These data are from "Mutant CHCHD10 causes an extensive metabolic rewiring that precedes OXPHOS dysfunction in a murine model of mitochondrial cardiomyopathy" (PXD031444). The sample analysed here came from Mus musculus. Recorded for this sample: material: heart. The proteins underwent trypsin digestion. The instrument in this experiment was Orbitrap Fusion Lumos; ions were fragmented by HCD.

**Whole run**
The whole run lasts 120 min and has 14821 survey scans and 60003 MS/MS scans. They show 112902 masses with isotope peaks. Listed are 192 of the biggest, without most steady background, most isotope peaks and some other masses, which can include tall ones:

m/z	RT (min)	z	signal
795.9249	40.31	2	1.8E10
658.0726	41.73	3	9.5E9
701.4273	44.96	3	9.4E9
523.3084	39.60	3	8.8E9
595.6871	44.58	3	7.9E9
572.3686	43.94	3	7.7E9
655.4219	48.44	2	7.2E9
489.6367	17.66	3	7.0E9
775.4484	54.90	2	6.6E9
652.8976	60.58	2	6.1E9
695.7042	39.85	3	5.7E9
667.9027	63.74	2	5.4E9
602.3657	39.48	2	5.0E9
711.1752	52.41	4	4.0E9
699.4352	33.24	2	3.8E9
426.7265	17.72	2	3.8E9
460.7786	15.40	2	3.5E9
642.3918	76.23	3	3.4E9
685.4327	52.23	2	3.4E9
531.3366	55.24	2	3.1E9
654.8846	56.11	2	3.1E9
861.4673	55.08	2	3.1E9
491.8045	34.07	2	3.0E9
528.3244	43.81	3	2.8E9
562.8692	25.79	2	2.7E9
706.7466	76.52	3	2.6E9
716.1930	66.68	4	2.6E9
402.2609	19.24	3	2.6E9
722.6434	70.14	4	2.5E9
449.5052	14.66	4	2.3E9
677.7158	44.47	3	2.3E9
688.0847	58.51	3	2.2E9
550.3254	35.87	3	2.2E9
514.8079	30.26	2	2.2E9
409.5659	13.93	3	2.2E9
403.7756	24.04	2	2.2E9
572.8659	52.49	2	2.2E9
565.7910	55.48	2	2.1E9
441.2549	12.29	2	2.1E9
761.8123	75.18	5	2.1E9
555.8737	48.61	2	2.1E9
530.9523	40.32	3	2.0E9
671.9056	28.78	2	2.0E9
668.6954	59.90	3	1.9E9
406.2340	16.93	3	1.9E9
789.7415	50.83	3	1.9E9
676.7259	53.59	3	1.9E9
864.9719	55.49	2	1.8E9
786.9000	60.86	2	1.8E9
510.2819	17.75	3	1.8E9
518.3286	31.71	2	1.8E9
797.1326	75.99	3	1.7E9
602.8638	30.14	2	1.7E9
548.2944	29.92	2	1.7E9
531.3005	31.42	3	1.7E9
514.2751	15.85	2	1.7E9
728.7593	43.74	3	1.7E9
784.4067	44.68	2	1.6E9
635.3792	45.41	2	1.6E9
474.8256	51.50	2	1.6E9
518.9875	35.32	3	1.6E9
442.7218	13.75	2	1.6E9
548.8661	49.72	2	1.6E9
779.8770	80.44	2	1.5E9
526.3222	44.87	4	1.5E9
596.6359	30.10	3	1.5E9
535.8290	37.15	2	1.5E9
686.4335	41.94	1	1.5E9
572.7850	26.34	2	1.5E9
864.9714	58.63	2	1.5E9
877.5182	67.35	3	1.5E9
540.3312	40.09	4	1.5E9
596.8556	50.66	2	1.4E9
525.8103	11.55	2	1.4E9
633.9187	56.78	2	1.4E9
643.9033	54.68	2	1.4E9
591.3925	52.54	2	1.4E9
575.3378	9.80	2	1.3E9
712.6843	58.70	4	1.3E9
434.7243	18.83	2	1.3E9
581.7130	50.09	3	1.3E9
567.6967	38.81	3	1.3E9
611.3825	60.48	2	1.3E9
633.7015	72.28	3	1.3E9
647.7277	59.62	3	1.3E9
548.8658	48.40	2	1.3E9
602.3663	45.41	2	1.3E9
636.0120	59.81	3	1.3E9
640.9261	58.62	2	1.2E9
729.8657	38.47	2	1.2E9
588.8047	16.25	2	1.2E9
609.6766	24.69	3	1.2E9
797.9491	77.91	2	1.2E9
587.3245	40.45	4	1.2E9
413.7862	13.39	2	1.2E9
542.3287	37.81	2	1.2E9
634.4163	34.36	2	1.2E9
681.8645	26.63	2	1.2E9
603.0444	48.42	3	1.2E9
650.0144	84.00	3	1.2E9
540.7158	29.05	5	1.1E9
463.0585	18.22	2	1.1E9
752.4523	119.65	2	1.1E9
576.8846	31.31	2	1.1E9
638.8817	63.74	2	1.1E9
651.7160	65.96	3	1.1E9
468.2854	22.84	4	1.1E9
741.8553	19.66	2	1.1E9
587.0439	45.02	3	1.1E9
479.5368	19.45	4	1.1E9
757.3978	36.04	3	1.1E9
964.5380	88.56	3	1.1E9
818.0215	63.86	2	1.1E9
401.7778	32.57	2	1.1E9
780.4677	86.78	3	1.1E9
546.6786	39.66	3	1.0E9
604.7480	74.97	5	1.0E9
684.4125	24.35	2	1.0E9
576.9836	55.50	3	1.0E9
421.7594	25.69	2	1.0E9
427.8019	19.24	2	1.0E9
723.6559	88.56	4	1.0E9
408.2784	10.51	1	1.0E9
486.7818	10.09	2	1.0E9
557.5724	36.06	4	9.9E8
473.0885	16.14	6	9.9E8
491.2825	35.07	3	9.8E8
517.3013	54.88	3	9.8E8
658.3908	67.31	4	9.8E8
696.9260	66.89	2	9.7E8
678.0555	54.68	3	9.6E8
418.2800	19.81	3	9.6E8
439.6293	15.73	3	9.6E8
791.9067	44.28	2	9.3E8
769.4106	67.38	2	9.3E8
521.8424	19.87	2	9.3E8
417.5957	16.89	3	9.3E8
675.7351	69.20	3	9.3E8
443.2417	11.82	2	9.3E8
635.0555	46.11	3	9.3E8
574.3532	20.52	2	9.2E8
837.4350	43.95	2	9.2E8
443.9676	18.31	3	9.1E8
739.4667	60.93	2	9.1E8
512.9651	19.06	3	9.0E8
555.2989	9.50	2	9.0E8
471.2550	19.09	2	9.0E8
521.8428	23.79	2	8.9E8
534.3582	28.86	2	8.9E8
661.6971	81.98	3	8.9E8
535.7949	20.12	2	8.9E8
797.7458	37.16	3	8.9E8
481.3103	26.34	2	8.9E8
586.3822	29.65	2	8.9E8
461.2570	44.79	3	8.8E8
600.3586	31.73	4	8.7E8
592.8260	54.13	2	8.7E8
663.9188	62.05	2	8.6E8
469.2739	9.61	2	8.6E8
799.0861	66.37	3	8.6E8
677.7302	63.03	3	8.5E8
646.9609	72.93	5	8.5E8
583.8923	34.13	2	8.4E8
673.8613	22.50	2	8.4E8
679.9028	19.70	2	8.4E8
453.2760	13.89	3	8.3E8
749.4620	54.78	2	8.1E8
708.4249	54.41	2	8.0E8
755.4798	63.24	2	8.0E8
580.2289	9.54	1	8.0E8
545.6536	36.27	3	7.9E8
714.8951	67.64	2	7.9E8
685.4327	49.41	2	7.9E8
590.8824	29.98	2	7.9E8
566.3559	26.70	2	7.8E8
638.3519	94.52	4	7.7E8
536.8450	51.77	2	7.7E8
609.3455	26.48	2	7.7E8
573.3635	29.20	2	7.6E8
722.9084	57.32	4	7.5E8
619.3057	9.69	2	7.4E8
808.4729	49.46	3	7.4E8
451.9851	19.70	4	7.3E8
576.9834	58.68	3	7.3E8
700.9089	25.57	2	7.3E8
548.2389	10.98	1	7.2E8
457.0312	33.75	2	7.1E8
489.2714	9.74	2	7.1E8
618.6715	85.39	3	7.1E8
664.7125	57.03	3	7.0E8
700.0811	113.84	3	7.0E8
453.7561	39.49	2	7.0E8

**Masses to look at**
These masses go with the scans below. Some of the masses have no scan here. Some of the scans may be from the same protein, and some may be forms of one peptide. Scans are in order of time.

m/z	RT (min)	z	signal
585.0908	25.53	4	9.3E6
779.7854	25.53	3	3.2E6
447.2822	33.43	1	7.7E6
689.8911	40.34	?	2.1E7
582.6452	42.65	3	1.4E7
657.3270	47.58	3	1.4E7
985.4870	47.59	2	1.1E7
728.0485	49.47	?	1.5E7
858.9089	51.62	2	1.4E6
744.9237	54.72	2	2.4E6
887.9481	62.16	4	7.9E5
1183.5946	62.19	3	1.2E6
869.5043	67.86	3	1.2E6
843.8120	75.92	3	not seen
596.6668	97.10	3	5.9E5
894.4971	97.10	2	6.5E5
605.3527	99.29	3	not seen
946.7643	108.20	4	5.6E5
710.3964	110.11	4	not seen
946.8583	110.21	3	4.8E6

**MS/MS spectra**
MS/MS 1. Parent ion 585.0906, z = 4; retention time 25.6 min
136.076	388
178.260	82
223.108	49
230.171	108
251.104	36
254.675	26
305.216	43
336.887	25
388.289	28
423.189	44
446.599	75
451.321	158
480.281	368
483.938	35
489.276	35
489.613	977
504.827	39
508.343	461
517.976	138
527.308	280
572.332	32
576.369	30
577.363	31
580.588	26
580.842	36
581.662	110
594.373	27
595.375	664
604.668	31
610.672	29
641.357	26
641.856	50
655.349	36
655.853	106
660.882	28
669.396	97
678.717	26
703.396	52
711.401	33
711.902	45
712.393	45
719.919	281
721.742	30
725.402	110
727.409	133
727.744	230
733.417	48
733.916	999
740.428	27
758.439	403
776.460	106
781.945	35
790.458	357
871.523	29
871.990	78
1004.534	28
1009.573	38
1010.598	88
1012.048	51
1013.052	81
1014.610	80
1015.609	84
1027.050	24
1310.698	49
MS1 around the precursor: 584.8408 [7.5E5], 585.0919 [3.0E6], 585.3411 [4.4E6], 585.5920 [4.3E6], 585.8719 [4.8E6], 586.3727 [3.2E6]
Identified fragments: 136.08 -> imm. Y | 223.11 -> int. YS-CO | 251.10 -> int. YS | 254.68 -> y2++ | 305.22 -> intact tag | 336.89 -> b3+++ | 446.60 -> b6+++ | 451.32 -> y1 | 489.61 -> b7+++ | 504.83 -> b3++ | 508.34 -> y2 | 527.31 -> b8+++ | 577.36 -> y3-H2O | 580.59 -> prec-H2O++++ | 580.84 -> prec-H2O++++ isotope | 581.66 -> b9+++ | 595.38 -> y3 | 610.67 -> b10+++ | 660.88 -> b6-NH3++ | 669.40 -> b6++ | 725.40 -> b7-NH3++ | 733.92 -> b7++ | 740.43 -> y4-H2O | 758.44 -> y4 | 781.95 -> b8-NH3++ | 790.46 -> b8++ | 871.52 -> y5 | 871.99 -> b9++
Potential peptides:
#1 [TMTpro]-K[TMTpro]RDNTNEIYSGK[TMTpro] [99%]

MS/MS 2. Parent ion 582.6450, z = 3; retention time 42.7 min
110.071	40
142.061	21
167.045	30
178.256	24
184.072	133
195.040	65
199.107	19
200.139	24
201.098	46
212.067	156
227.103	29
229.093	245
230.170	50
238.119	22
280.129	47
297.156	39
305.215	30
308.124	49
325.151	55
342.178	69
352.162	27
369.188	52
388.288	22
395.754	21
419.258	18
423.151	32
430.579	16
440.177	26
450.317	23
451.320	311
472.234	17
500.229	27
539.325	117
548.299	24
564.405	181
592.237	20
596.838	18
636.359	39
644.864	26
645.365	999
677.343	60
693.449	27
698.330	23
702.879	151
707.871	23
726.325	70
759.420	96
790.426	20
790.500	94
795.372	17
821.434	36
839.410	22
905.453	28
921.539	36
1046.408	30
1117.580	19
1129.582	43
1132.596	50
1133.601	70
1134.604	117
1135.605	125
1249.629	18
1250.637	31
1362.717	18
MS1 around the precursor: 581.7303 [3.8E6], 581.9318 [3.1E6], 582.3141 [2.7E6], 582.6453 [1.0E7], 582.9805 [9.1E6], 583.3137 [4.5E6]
Identified fragments: 199.11 -> int. PE-CO | 201.10 -> a2 | 212.07 -> b2-NH3 | 227.10 -> int. PE | 229.09 -> b2 | 305.22 -> intact tag | 325.15 -> b3-NH3 | 342.18 -> b3 | 369.19 -> int. PDR | 395.75 -> y4++ | 440.18 -> b4-NH3 | 451.32 -> y1 | 500.23 -> int. PDRM | 539.33 -> y6++ | 564.41 -> y2 | 596.84 -> y7++ | 636.36 -> y8-H2O++ | 645.37 -> y8++ | 693.45 -> y3 | 702.88 -> y9++ | 726.33 -> int. PDRMPE | 759.42 -> y10++ | 790.50 -> y4 | 921.54 -> y5
Potential peptides:
#1 NNLDPDRMPEIK[TMTpro] [99%]

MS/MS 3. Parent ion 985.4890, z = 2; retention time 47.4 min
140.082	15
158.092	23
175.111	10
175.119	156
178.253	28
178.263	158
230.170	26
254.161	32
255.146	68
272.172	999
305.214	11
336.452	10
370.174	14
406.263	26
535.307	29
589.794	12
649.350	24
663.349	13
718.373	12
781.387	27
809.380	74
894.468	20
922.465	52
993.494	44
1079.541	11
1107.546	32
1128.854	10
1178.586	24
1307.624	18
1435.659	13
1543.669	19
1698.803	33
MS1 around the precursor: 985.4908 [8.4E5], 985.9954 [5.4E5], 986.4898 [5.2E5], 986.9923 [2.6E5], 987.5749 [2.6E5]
Identified fragments: 158.09 -> y1-NH3 | 175.12 -> y1 | 254.16 -> y2-H2O | 255.15 -> y2-NH3 | 272.17 -> y2 | 305.21 -> intact tag | 370.17 -> y3-NH3 | 406.26 -> b1 | 535.31 -> b2 | 649.35 -> b3 | 663.35 -> y5 | 781.39 -> a4 | 809.38 -> b4 | 894.47 -> a5 | 922.47 -> b5 | 993.49 -> b6 | 1107.55 -> b7 | 1178.59 -> b8 | 1307.62 -> b9 | 1435.66 -> y12 | 1698.80 -> b12
Potential peptides:
#1 [TMTpro]-TENC[Carbamidomethyl]IANAEYIDPR [99%]

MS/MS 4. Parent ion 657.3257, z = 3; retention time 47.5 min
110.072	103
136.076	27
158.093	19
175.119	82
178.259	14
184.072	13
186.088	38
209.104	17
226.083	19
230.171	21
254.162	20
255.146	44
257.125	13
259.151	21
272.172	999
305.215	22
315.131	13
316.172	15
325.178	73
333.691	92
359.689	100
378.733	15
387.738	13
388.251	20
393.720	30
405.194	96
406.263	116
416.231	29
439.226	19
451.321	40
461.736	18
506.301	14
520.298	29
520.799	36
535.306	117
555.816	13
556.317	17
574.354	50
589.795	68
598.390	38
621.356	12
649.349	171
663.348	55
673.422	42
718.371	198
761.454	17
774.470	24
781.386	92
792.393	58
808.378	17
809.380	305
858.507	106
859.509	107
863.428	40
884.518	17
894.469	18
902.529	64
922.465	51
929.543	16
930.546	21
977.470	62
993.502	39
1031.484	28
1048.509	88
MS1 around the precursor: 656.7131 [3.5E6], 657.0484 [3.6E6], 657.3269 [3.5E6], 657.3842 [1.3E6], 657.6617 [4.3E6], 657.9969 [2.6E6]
The same neutral mass as scan 3, in a different charge state and at about the same time. Shared peaks include that scan's b2, b3, b4, b5, b6, y1, y2 and y5.
Identified fragments: 136.08 -> imm. Y | 158.09 -> y1-NH3 | 175.12 -> y1 | 186.09 -> int. AN | 254.16 -> y2-H2O | 255.15 -> y2-NH3 | 257.13 -> int. ANA | 272.17 -> y2 | 305.22 -> intact tag | 315.13 -> int. NAE | 406.26 -> b1 | 535.31 -> b2 | 621.36 -> a3 | 649.35 -> b3 | 663.35 -> y5 | 781.39 -> a4 | 792.39 -> y6 | 809.38 -> b4 | 863.43 -> y7 | 894.47 -> a5 | 922.47 -> b5 | 977.47 -> y8 | 993.50 -> b6 | 1031.48 -> y9-NH3 | 1048.51 -> y9
Potential peptides:
#1 [TMTpro]-TENC[Carbamidomethyl]IANAEYIDPR [99%]

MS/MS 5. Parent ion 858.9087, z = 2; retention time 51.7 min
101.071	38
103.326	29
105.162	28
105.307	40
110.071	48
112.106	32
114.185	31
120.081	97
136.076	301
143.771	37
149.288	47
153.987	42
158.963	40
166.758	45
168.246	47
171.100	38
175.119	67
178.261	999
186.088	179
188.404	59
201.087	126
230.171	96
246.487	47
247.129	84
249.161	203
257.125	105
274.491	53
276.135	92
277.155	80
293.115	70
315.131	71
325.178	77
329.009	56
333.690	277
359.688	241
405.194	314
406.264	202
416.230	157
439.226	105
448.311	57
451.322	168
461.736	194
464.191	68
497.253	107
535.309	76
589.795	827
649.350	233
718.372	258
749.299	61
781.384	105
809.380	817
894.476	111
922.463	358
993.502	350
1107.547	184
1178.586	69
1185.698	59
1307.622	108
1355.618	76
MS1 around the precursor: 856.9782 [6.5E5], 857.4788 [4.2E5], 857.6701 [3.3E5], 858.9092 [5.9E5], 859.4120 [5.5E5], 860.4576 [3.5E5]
Relative to scan 4, the neutral mass is about 253.15 Da lighter. Shared peaks include that scan's b1, b2, b3, b4, b5 and b6.
Identified fragments: 136.08 -> imm. Y | 247.13 -> y2 | 257.13 -> int. ANA | 315.13 -> int. NAE | 406.26 -> b1 | 535.31 -> b2 | 649.35 -> b3 | 781.38 -> a4 | 809.38 -> b4 | 894.48 -> a5 | 922.46 -> b5 | 993.50 -> b6 | 1107.55 -> b7 | 1178.59 -> b8 | 1307.62 -> b9
Potential peptides:
#1 [TMTpro]-TENC[Carbamidomethyl]IANAEYID [99%]

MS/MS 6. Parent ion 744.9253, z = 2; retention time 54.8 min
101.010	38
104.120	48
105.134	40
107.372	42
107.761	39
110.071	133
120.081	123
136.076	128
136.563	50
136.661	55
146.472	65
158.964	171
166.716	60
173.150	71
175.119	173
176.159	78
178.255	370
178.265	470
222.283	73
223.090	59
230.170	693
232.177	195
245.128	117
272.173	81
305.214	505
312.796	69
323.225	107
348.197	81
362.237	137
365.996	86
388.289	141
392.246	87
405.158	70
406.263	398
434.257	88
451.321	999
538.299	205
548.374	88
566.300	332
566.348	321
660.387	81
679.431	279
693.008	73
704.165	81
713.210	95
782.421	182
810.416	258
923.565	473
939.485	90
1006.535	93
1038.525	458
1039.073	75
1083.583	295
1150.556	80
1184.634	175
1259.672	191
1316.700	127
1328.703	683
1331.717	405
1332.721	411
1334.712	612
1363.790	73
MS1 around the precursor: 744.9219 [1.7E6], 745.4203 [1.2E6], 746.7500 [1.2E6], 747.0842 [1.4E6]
Identified fragments: 120.08 -> imm. F | 305.21 -> intact tag | 405.16 -> int. C[Carbamidomethyl]PF | 406.26 -> b1 | 451.32 -> y1 | 538.30 -> a2 | 566.35 -> y2 | 679.43 -> y3 | 782.42 -> a4 | 810.42 -> b4 | 1038.53 -> b6 | 1083.58 -> y6
Potential peptides:
#1 [TMTpro]-TC[Carbamidomethyl]PFLDK[TMTpro] [98%]

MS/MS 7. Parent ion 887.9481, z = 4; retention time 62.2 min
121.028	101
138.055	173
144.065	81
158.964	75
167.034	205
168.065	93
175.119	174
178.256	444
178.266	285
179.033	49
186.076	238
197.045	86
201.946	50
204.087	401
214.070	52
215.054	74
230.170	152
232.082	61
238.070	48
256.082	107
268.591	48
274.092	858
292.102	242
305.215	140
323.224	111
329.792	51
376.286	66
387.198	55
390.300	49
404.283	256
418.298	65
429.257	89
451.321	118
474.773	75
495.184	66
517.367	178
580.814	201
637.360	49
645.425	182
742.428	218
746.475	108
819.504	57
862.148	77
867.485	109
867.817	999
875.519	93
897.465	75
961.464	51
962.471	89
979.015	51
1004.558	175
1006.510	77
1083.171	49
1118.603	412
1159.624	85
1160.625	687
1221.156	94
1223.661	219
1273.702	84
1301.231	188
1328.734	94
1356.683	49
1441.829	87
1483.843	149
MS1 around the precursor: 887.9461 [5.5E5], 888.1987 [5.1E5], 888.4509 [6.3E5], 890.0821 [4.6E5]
Identified fragments: 138.06 -> HexNAc fragment oxonium | 144.07 -> HexNAc fragment oxonium | 168.07 -> HexNAc-2H2O oxonium | 175.12 -> y1 | 186.08 -> HexNAc-H2O oxonium | 204.09 -> HexNAc oxonium | 274.09 -> NeuAc-H2O oxonium | 292.10 -> NeuAc oxonium | 305.22 -> intact tag | 376.29 -> a1 | 387.20 -> y3 | 404.28 -> b1 | 474.77 -> y5++ | 517.37 -> b2 | 580.81 -> y7++ | 637.36 -> y8++ | 645.43 -> b3 | 742.43 -> y10++ | 746.48 -> b4 | 819.50 -> y4 | 867.82 -> Y0+++ | 875.52 -> b5 | 979.02 -> y14++ | 1004.56 -> b6 | 1118.60 -> b7 | 1160.63 -> y7 | 1273.70 -> y8 | 1301.23 -> Y0++ | 1328.73 -> b9 | 1441.83 -> b10 | 1483.84 -> y10
Potential peptides:
#1 [TMTpro]-VLQT[Glycan:O-HexNAc1Hex1NeuAc2]EENPLLPDEK[TMTpro]PDR [90%]

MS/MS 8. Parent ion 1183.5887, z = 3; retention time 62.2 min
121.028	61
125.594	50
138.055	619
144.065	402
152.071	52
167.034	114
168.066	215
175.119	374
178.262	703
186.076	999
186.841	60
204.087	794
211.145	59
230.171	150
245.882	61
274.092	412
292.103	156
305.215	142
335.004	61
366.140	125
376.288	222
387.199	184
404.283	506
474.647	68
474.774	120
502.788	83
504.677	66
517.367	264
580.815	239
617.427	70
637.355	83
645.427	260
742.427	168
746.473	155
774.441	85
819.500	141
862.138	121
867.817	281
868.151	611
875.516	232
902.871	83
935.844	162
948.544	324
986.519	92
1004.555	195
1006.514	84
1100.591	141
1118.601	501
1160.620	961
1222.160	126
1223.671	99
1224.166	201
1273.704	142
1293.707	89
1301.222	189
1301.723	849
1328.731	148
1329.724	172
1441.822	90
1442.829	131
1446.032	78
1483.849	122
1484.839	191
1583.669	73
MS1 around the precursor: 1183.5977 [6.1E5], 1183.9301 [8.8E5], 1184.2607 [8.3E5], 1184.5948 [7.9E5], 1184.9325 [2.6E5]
Identified fragments: 138.06 -> HexNAc fragment oxonium | 144.07 -> HexNAc fragment oxonium | 168.07 -> HexNAc-2H2O oxonium | 175.12 -> y1 | 186.08 -> HexNAc-H2O oxonium | 204.09 -> HexNAc oxonium | 211.15 -> int. PL | 274.09 -> NeuAc-H2O oxonium | 292.10 -> NeuAc oxonium | 305.22 -> intact tag | 366.14 -> HexHexNAc oxonium | 376.29 -> a1 | 387.20 -> y3 | 404.28 -> b1 | 474.77 -> y5++ | 517.37 -> b2 | 580.82 -> y7++ | 617.43 -> a3 | 637.36 -> y8++ | 645.43 -> b3 | 742.43 -> y10++ | 746.47 -> b4 | 819.50 -> y4 | 867.82 -> Y0+++ | 868.15 -> Y0+++ isotope | 875.52 -> b5 | 948.54 -> y5 | 1004.56 -> b6 | 1100.59 -> b7-H2O | 1118.60 -> b7 | 1160.62 -> y7 | 1273.70 -> y8 | 1301.22 -> Y0++ | 1328.73 -> b9 | 1329.72 -> b9 isotope | 1441.82 -> b10 | 1442.83 -> b10 isotope | 1483.85 -> y10
Potential peptides:
#1 [TMTpro]-VLQT[Glycan:O-HexNAc1Hex1NeuAc2]EENPLLPDEK[TMTpro]PDR [90%]

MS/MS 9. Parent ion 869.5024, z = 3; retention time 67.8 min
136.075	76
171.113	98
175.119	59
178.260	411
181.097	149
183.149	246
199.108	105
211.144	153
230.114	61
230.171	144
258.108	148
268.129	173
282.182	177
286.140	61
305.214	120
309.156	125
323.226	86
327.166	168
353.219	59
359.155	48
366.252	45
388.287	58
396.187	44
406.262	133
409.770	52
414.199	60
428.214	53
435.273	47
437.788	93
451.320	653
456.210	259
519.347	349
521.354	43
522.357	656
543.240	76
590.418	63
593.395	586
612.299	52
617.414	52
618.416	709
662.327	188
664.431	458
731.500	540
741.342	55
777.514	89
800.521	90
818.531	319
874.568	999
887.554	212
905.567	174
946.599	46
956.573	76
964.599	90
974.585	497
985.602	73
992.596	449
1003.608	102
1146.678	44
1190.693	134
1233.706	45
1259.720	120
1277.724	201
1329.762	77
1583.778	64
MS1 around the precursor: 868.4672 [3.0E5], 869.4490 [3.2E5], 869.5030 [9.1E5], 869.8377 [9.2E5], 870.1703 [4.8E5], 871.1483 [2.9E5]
Identified fragments: 171.11 -> int. PT-CO | 181.10 -> int. PT-H2O | 183.15 -> int. PL-CO | 199.11 -> int. PT | 211.14 -> int. PL | 230.11 -> int. TQ | 258.11 -> int. QE | 268.13 -> int. SPT-H2O | 282.18 -> int. PLA | 286.14 -> int. SPT | 305.21 -> intact tag | 309.16 -> int. PTQ-H2O | 327.17 -> int. PTQ | 353.22 -> int. PLAA | 359.16 -> int. TQE | 406.26 -> b1 | 414.20 -> int. SPTQ | 437.79 -> y6++ | 451.32 -> y1 | 456.21 -> int. PTQE | 519.35 -> b2 | 522.36 -> y2 | 590.42 -> a3 | 593.40 -> y3 | 612.30 -> int. PTSPTQ | 618.42 -> b3 | 664.43 -> y4 | 731.50 -> b4 | 777.51 -> y5 | 800.52 -> b5-H2O | 818.53 -> b5 | 874.57 -> y6 | 887.55 -> b6-H2O | 905.57 -> b6 | 964.60 -> a7 | 974.59 -> b7-H2O | 985.60 -> y7-H2O | 992.60 -> b7 | 1003.61 -> y7 | 1190.69 -> b9 | 1259.72 -> b10-H2O | 1277.72 -> b10 | 1329.76 -> y10
Potential peptides:
#1 [TMTpro]-TLVLSSSPTSPTQEPLAAAK[TMTpro] [99%]

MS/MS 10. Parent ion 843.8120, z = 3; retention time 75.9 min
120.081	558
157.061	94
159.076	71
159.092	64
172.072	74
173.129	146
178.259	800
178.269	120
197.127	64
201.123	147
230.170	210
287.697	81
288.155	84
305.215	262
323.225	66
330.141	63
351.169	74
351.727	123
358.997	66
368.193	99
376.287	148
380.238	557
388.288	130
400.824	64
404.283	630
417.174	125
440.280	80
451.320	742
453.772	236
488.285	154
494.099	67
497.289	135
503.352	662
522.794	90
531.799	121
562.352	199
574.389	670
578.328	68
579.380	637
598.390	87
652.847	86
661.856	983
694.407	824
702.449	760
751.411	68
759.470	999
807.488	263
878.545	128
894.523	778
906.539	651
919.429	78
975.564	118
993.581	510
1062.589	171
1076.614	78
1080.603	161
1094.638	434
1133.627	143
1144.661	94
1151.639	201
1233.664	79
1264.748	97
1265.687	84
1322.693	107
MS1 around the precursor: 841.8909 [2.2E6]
Identified fragments: 120.08 -> imm. F | 159.08 -> int. SA | 172.07 -> int. NG | 173.13 -> int. TV-CO | 201.12 -> int. TV | 288.16 -> int. TVS | 305.22 -> intact tag | 330.14 -> int. SANG | 376.29 -> a1 | 404.28 -> b1 | 451.32 -> y1 | 503.35 -> b2 | 562.35 -> y2-NH3 | 574.39 -> b3 | 579.38 -> y2 | 694.41 -> y3 | 702.45 -> b4 | 759.47 -> b5 | 807.49 -> y4 | 878.55 -> a6 | 894.52 -> y5 | 906.54 -> b6 | 975.56 -> b7-H2O | 1062.59 -> b8-H2O | 1080.60 -> b8 | 1094.64 -> y7 | 1133.63 -> b9-H2O | 1151.64 -> b9 | 1264.75 -> y9 | 1265.69 -> b10 | 1322.69 -> b11
Potential peptides:
#1 [TMTpro]-VVAQGFSSANGITVSLDQK[TMTpro] [99%]

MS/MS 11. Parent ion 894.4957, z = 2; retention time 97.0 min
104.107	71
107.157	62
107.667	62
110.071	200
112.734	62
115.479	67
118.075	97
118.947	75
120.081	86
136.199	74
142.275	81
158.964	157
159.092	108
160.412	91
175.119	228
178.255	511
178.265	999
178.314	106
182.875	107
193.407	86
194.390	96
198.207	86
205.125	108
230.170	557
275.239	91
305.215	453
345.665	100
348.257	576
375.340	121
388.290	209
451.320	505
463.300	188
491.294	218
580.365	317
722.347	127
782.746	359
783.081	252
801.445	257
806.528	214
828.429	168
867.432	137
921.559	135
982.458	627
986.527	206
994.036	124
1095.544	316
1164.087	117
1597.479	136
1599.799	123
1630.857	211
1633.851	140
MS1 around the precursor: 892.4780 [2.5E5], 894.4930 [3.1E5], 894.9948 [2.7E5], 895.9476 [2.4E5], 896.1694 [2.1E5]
Identified fragments: 120.08 -> imm. F | 159.09 -> imm. W | 305.22 -> intact tag | 451.32 -> y1 | 463.30 -> a1 | 491.29 -> b1 | 580.37 -> y2 | 806.53 -> y4 | 867.43 -> b4 | 921.56 -> y5 | 982.46 -> b5 | 1095.54 -> b6
Potential peptides:
#1 [TMTpro]-WNFDDLLEK[TMTpro] [99%]

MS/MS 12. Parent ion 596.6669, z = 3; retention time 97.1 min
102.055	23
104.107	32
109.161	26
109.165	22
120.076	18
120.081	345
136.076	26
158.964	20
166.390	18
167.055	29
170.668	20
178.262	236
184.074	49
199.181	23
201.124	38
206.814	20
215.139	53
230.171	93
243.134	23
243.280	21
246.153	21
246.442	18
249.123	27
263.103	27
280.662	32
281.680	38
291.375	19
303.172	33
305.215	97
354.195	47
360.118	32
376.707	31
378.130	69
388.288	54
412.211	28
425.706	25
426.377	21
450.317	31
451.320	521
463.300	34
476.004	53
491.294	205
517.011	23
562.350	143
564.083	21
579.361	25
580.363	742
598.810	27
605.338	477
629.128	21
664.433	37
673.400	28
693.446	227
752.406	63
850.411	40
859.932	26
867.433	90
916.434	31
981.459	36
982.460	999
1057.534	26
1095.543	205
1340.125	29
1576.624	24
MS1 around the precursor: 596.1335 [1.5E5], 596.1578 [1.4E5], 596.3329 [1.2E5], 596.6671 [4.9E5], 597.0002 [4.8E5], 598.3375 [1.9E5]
Same neutral mass as scan 11, in a different charge state and at about the same time. Recurring here: that scan's b1, b4, b5, b6, y1 and y2.
Identified fragments: 102.06 -> imm. E | 120.08 -> imm. F | 215.14 -> int. LE-CO | 243.13 -> int. LE | 263.10 -> int. FD | 281.68 -> y2-H2O++ | 305.22 -> intact tag | 378.13 -> int. FDD | 451.32 -> y1 | 463.30 -> a1 | 491.29 -> b1 | 562.35 -> y2-H2O | 580.36 -> y2 | 605.34 -> b2 | 693.45 -> y3 | 752.41 -> b3 | 850.41 -> b4-NH3 | 867.43 -> b4 | 982.46 -> b5 | 1095.54 -> b6
Potential peptides:
#1 [TMTpro]-WNFDDLLEK[TMTpro] [99%]

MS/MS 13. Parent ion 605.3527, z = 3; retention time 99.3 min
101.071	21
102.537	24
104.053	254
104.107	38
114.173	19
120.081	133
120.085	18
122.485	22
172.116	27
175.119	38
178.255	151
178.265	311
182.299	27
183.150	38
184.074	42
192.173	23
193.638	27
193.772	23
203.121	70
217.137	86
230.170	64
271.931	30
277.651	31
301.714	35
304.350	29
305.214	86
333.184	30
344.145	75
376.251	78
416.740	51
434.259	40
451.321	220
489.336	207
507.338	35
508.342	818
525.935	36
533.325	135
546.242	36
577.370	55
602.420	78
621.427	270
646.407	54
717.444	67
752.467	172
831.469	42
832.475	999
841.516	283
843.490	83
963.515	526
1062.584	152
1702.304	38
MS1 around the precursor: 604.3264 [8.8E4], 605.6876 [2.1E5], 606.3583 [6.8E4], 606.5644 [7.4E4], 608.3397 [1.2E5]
Identified fragments: 104.05 -> imm. M | 305.21 -> intact tag | 344.15 -> int. LDD | 376.25 -> b1 | 451.32 -> y1 | 489.34 -> b2 | 508.34 -> y2 | 602.42 -> b3 | 621.43 -> y3 | 717.44 -> b4 | 752.47 -> y4 | 832.48 -> b5 | 963.52 -> b6 | 1062.58 -> b7
Potential peptides:
#1 [TMTpro]-AILDDMVMLGK[TMTpro] [99%]

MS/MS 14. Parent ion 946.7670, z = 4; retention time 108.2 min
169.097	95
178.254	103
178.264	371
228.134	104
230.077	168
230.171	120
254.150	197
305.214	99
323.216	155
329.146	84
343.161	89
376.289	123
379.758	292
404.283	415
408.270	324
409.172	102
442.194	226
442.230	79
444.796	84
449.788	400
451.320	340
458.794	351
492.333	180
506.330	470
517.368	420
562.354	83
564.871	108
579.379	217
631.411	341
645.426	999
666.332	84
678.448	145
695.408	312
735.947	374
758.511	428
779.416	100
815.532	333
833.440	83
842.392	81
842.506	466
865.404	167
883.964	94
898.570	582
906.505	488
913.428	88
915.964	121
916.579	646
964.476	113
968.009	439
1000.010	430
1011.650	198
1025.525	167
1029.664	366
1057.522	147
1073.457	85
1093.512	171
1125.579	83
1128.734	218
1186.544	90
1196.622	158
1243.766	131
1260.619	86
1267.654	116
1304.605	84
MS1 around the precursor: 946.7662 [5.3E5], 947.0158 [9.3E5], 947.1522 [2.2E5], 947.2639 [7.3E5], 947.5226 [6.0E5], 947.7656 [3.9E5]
Identified fragments: 169.10 -> int. PA | 228.13 -> int. NL | 230.08 -> int. DN | 305.21 -> intact tag | 329.15 -> int. VDN | 343.16 -> int. DNL | 376.29 -> a1 | 404.28 -> b1 | 442.19 -> int. PATGD | 442.23 -> int. LVDN | 451.32 -> y1 | 517.37 -> b2 | 631.41 -> y3-CH4SO | 645.43 -> b3 | 666.33 -> y9++ | 695.41 -> y3 | 758.51 -> b4 | 779.42 -> y11++ | 815.53 -> b5 | 842.51 -> y5-CH4SO | 883.96 -> y14-CH4SO++ | 898.57 -> b6-H2O | 906.51 -> y5 | 915.96 -> y14++ | 916.58 -> b6 | 968.01 -> y16-CH4SO++ | 1000.01 -> y16++ | 1011.65 -> b7-H2O | 1025.53 -> y17-CH4SO++ | 1029.66 -> b7 | 1057.52 -> y17++ | 1128.73 -> b8 | 1196.62 -> y8-CH4SO | 1243.77 -> b9 | 1260.62 -> y8 | 1267.65 -> y9-CH4SO
Potential peptides:
#1 [TMTpro]-VIQLGTLVDNLTVDPATGDILAGC[Carbamidomethyl]HPNPM[Oxidation]K[TMTpro] [99%]

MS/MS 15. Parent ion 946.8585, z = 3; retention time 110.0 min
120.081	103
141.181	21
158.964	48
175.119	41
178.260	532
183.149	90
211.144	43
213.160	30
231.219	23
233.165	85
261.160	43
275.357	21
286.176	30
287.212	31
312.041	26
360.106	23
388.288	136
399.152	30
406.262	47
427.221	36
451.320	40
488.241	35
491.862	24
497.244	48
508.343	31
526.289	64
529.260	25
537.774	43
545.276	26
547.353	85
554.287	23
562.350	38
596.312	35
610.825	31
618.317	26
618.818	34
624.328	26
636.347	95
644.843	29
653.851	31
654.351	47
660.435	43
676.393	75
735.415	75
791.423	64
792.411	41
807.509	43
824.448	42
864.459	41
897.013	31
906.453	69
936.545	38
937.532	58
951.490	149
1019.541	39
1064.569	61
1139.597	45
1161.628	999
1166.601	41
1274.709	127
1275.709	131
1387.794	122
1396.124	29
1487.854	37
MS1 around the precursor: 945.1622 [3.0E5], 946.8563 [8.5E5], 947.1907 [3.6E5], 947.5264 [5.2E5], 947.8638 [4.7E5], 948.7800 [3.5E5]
Identified fragments: 120.08 -> imm. F | 175.12 -> y1 | 183.15 -> int. IP-CO | 211.14 -> int. IP | 213.16 -> int. VL | 233.17 -> a2 | 261.16 -> b2 | 286.18 -> int. SVV | 360.11 -> int. EDD | 427.22 -> int. PLSE | 526.29 -> b6++ | 547.35 -> int. NK[TMTpro] | 562.35 -> int. K[TMTpro]E | 618.32 -> b8-H2O++ | 618.82 -> b8-H2O++ isotope | 636.35 -> y5 | 660.44 -> int. LNK[TMTpro] | 676.39 -> int. NK[TMTpro]E | 735.42 -> y6 | 791.42 -> int. NK[TMTpro]ED | 792.41 -> int. K[TMTpro]EDD | 807.51 -> b4 | 864.46 -> y7 | 936.55 -> b5 | 951.49 -> y8 | 1064.57 -> y9 | 1161.63 -> y10 | 1166.60 -> b7 | 1274.71 -> y11 | 1275.71 -> y11 isotope | 1387.79 -> y12
Potential peptides:
#1 FLNK[TMTpro]EDDSVVLIPLSEVFQVSR [99%]

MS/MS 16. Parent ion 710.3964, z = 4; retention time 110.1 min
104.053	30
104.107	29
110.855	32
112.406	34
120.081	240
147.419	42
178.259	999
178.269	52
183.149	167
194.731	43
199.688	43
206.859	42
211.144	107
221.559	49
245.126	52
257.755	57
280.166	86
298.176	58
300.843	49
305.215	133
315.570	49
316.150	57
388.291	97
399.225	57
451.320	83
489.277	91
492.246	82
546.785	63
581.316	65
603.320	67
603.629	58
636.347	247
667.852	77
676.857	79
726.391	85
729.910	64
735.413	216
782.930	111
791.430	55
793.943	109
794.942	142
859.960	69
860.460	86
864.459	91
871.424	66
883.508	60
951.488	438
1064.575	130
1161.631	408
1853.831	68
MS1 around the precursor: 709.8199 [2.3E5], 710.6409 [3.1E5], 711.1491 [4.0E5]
The same neutral mass as scan 15, at another charge and at about the same time. Shared peaks include scan 15's y5, y6, y7, y8, y9 and y10.
Identified fragments: 120.08 -> imm. F | 183.15 -> int. IP-CO | 211.14 -> int. IP | 245.13 -> y2-NH3 | 280.17 -> int. PLS-H2O | 298.18 -> int. PLS | 305.22 -> intact tag | 316.15 -> int. SEV | 489.28 -> y4 | 581.32 -> y10++ | 636.35 -> y5 | 667.85 -> b9-H2O++ | 676.86 -> b9++ | 726.39 -> b10++ | 735.41 -> y6 | 782.93 -> b11++ | 864.46 -> y7 | 951.49 -> y8 | 1064.58 -> y9 | 1161.63 -> y10
Potential peptides:
#1 FLNK[TMTpro]EDDSVVLIPLSEVFQVSR [90%]

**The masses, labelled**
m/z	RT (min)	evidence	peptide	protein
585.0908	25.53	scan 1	[TMTpro]-K[TMTpro]RDNTNEIYSGK[TMTpro]	Itgb1
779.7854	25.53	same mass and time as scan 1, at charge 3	[TMTpro]-K[TMTpro]RDNTNEIYSGK[TMTpro]	Itgb1
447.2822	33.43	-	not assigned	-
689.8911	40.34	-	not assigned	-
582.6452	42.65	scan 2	NNLDPDRMPEIK[TMTpro]	Art3
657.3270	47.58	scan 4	[TMTpro]-TENC[Carbamidomethyl]IANAEYIDPR	Art3
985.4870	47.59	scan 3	[TMTpro]-TENC[Carbamidomethyl]IANAEYIDPR	Art3
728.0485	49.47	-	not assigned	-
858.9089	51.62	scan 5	[TMTpro]-TENC[Carbamidomethyl]IANAEYID	Art3
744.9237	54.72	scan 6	[TMTpro]-TC[Carbamidomethyl]PFLDK[TMTpro]	Rab3ip
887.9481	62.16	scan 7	[TMTpro]-VLQT[Glycan:O-HexNAc1Hex1NeuAc2]EENPLLPDEK[TMTpro]PDR	Art3
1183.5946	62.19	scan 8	[TMTpro]-VLQT[Glycan:O-HexNAc1Hex1NeuAc2]EENPLLPDEK[TMTpro]PDR	Art3
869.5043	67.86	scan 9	[TMTpro]-TLVLSSSPTSPTQEPLAAAK[TMTpro]	Rab3ip
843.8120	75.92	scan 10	[TMTpro]-VVAQGFSSANGITVSLDQK[TMTpro]	Pon3
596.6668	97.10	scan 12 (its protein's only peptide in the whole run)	[TMTpro]-WNFDDLLEK[TMTpro]	Drg1 (rests on one peptide)
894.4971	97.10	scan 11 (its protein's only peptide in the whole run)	[TMTpro]-WNFDDLLEK[TMTpro]	Drg1 (rests on one peptide)
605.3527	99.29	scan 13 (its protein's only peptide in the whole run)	[TMTpro]-AILDDMVMLGK[TMTpro]	Acsl6 (rests on one peptide)
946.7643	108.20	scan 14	[TMTpro]-VIQLGTLVDNLTVDPATGDILAGC[Carbamidomethyl]HPNPM[Oxidation]K[TMTpro]	Pon3
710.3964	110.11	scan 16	FLNK[TMTpro]EDDSVVLIPLSEVFQVSR	Art3
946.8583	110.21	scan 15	FLNK[TMTpro]EDDSVVLIPLSEVFQVSR	Art3

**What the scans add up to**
- Scans 2, 3, 4, 5, 7, 8, 15 and 16: 5 peptides of Ecto-ADP-ribosyltransferase 3 (Art3, Q8R2G4). These scans cover residues 213-234, 263-276 and 294-322 of its 371 residues.
- Scans 6 and 9: 2 peptides of Rab-3A-interacting protein (Rab3ip, Q68EF0). These scans cover residues 209-228 and 285-291 of its 428 residues.
- Scans 10 and 14: 2 peptides of Serum paraoxonase/lactonase 3 (Pon3, Q62087). These scans cover residues 214-232 and 260-289 of its 354 residues.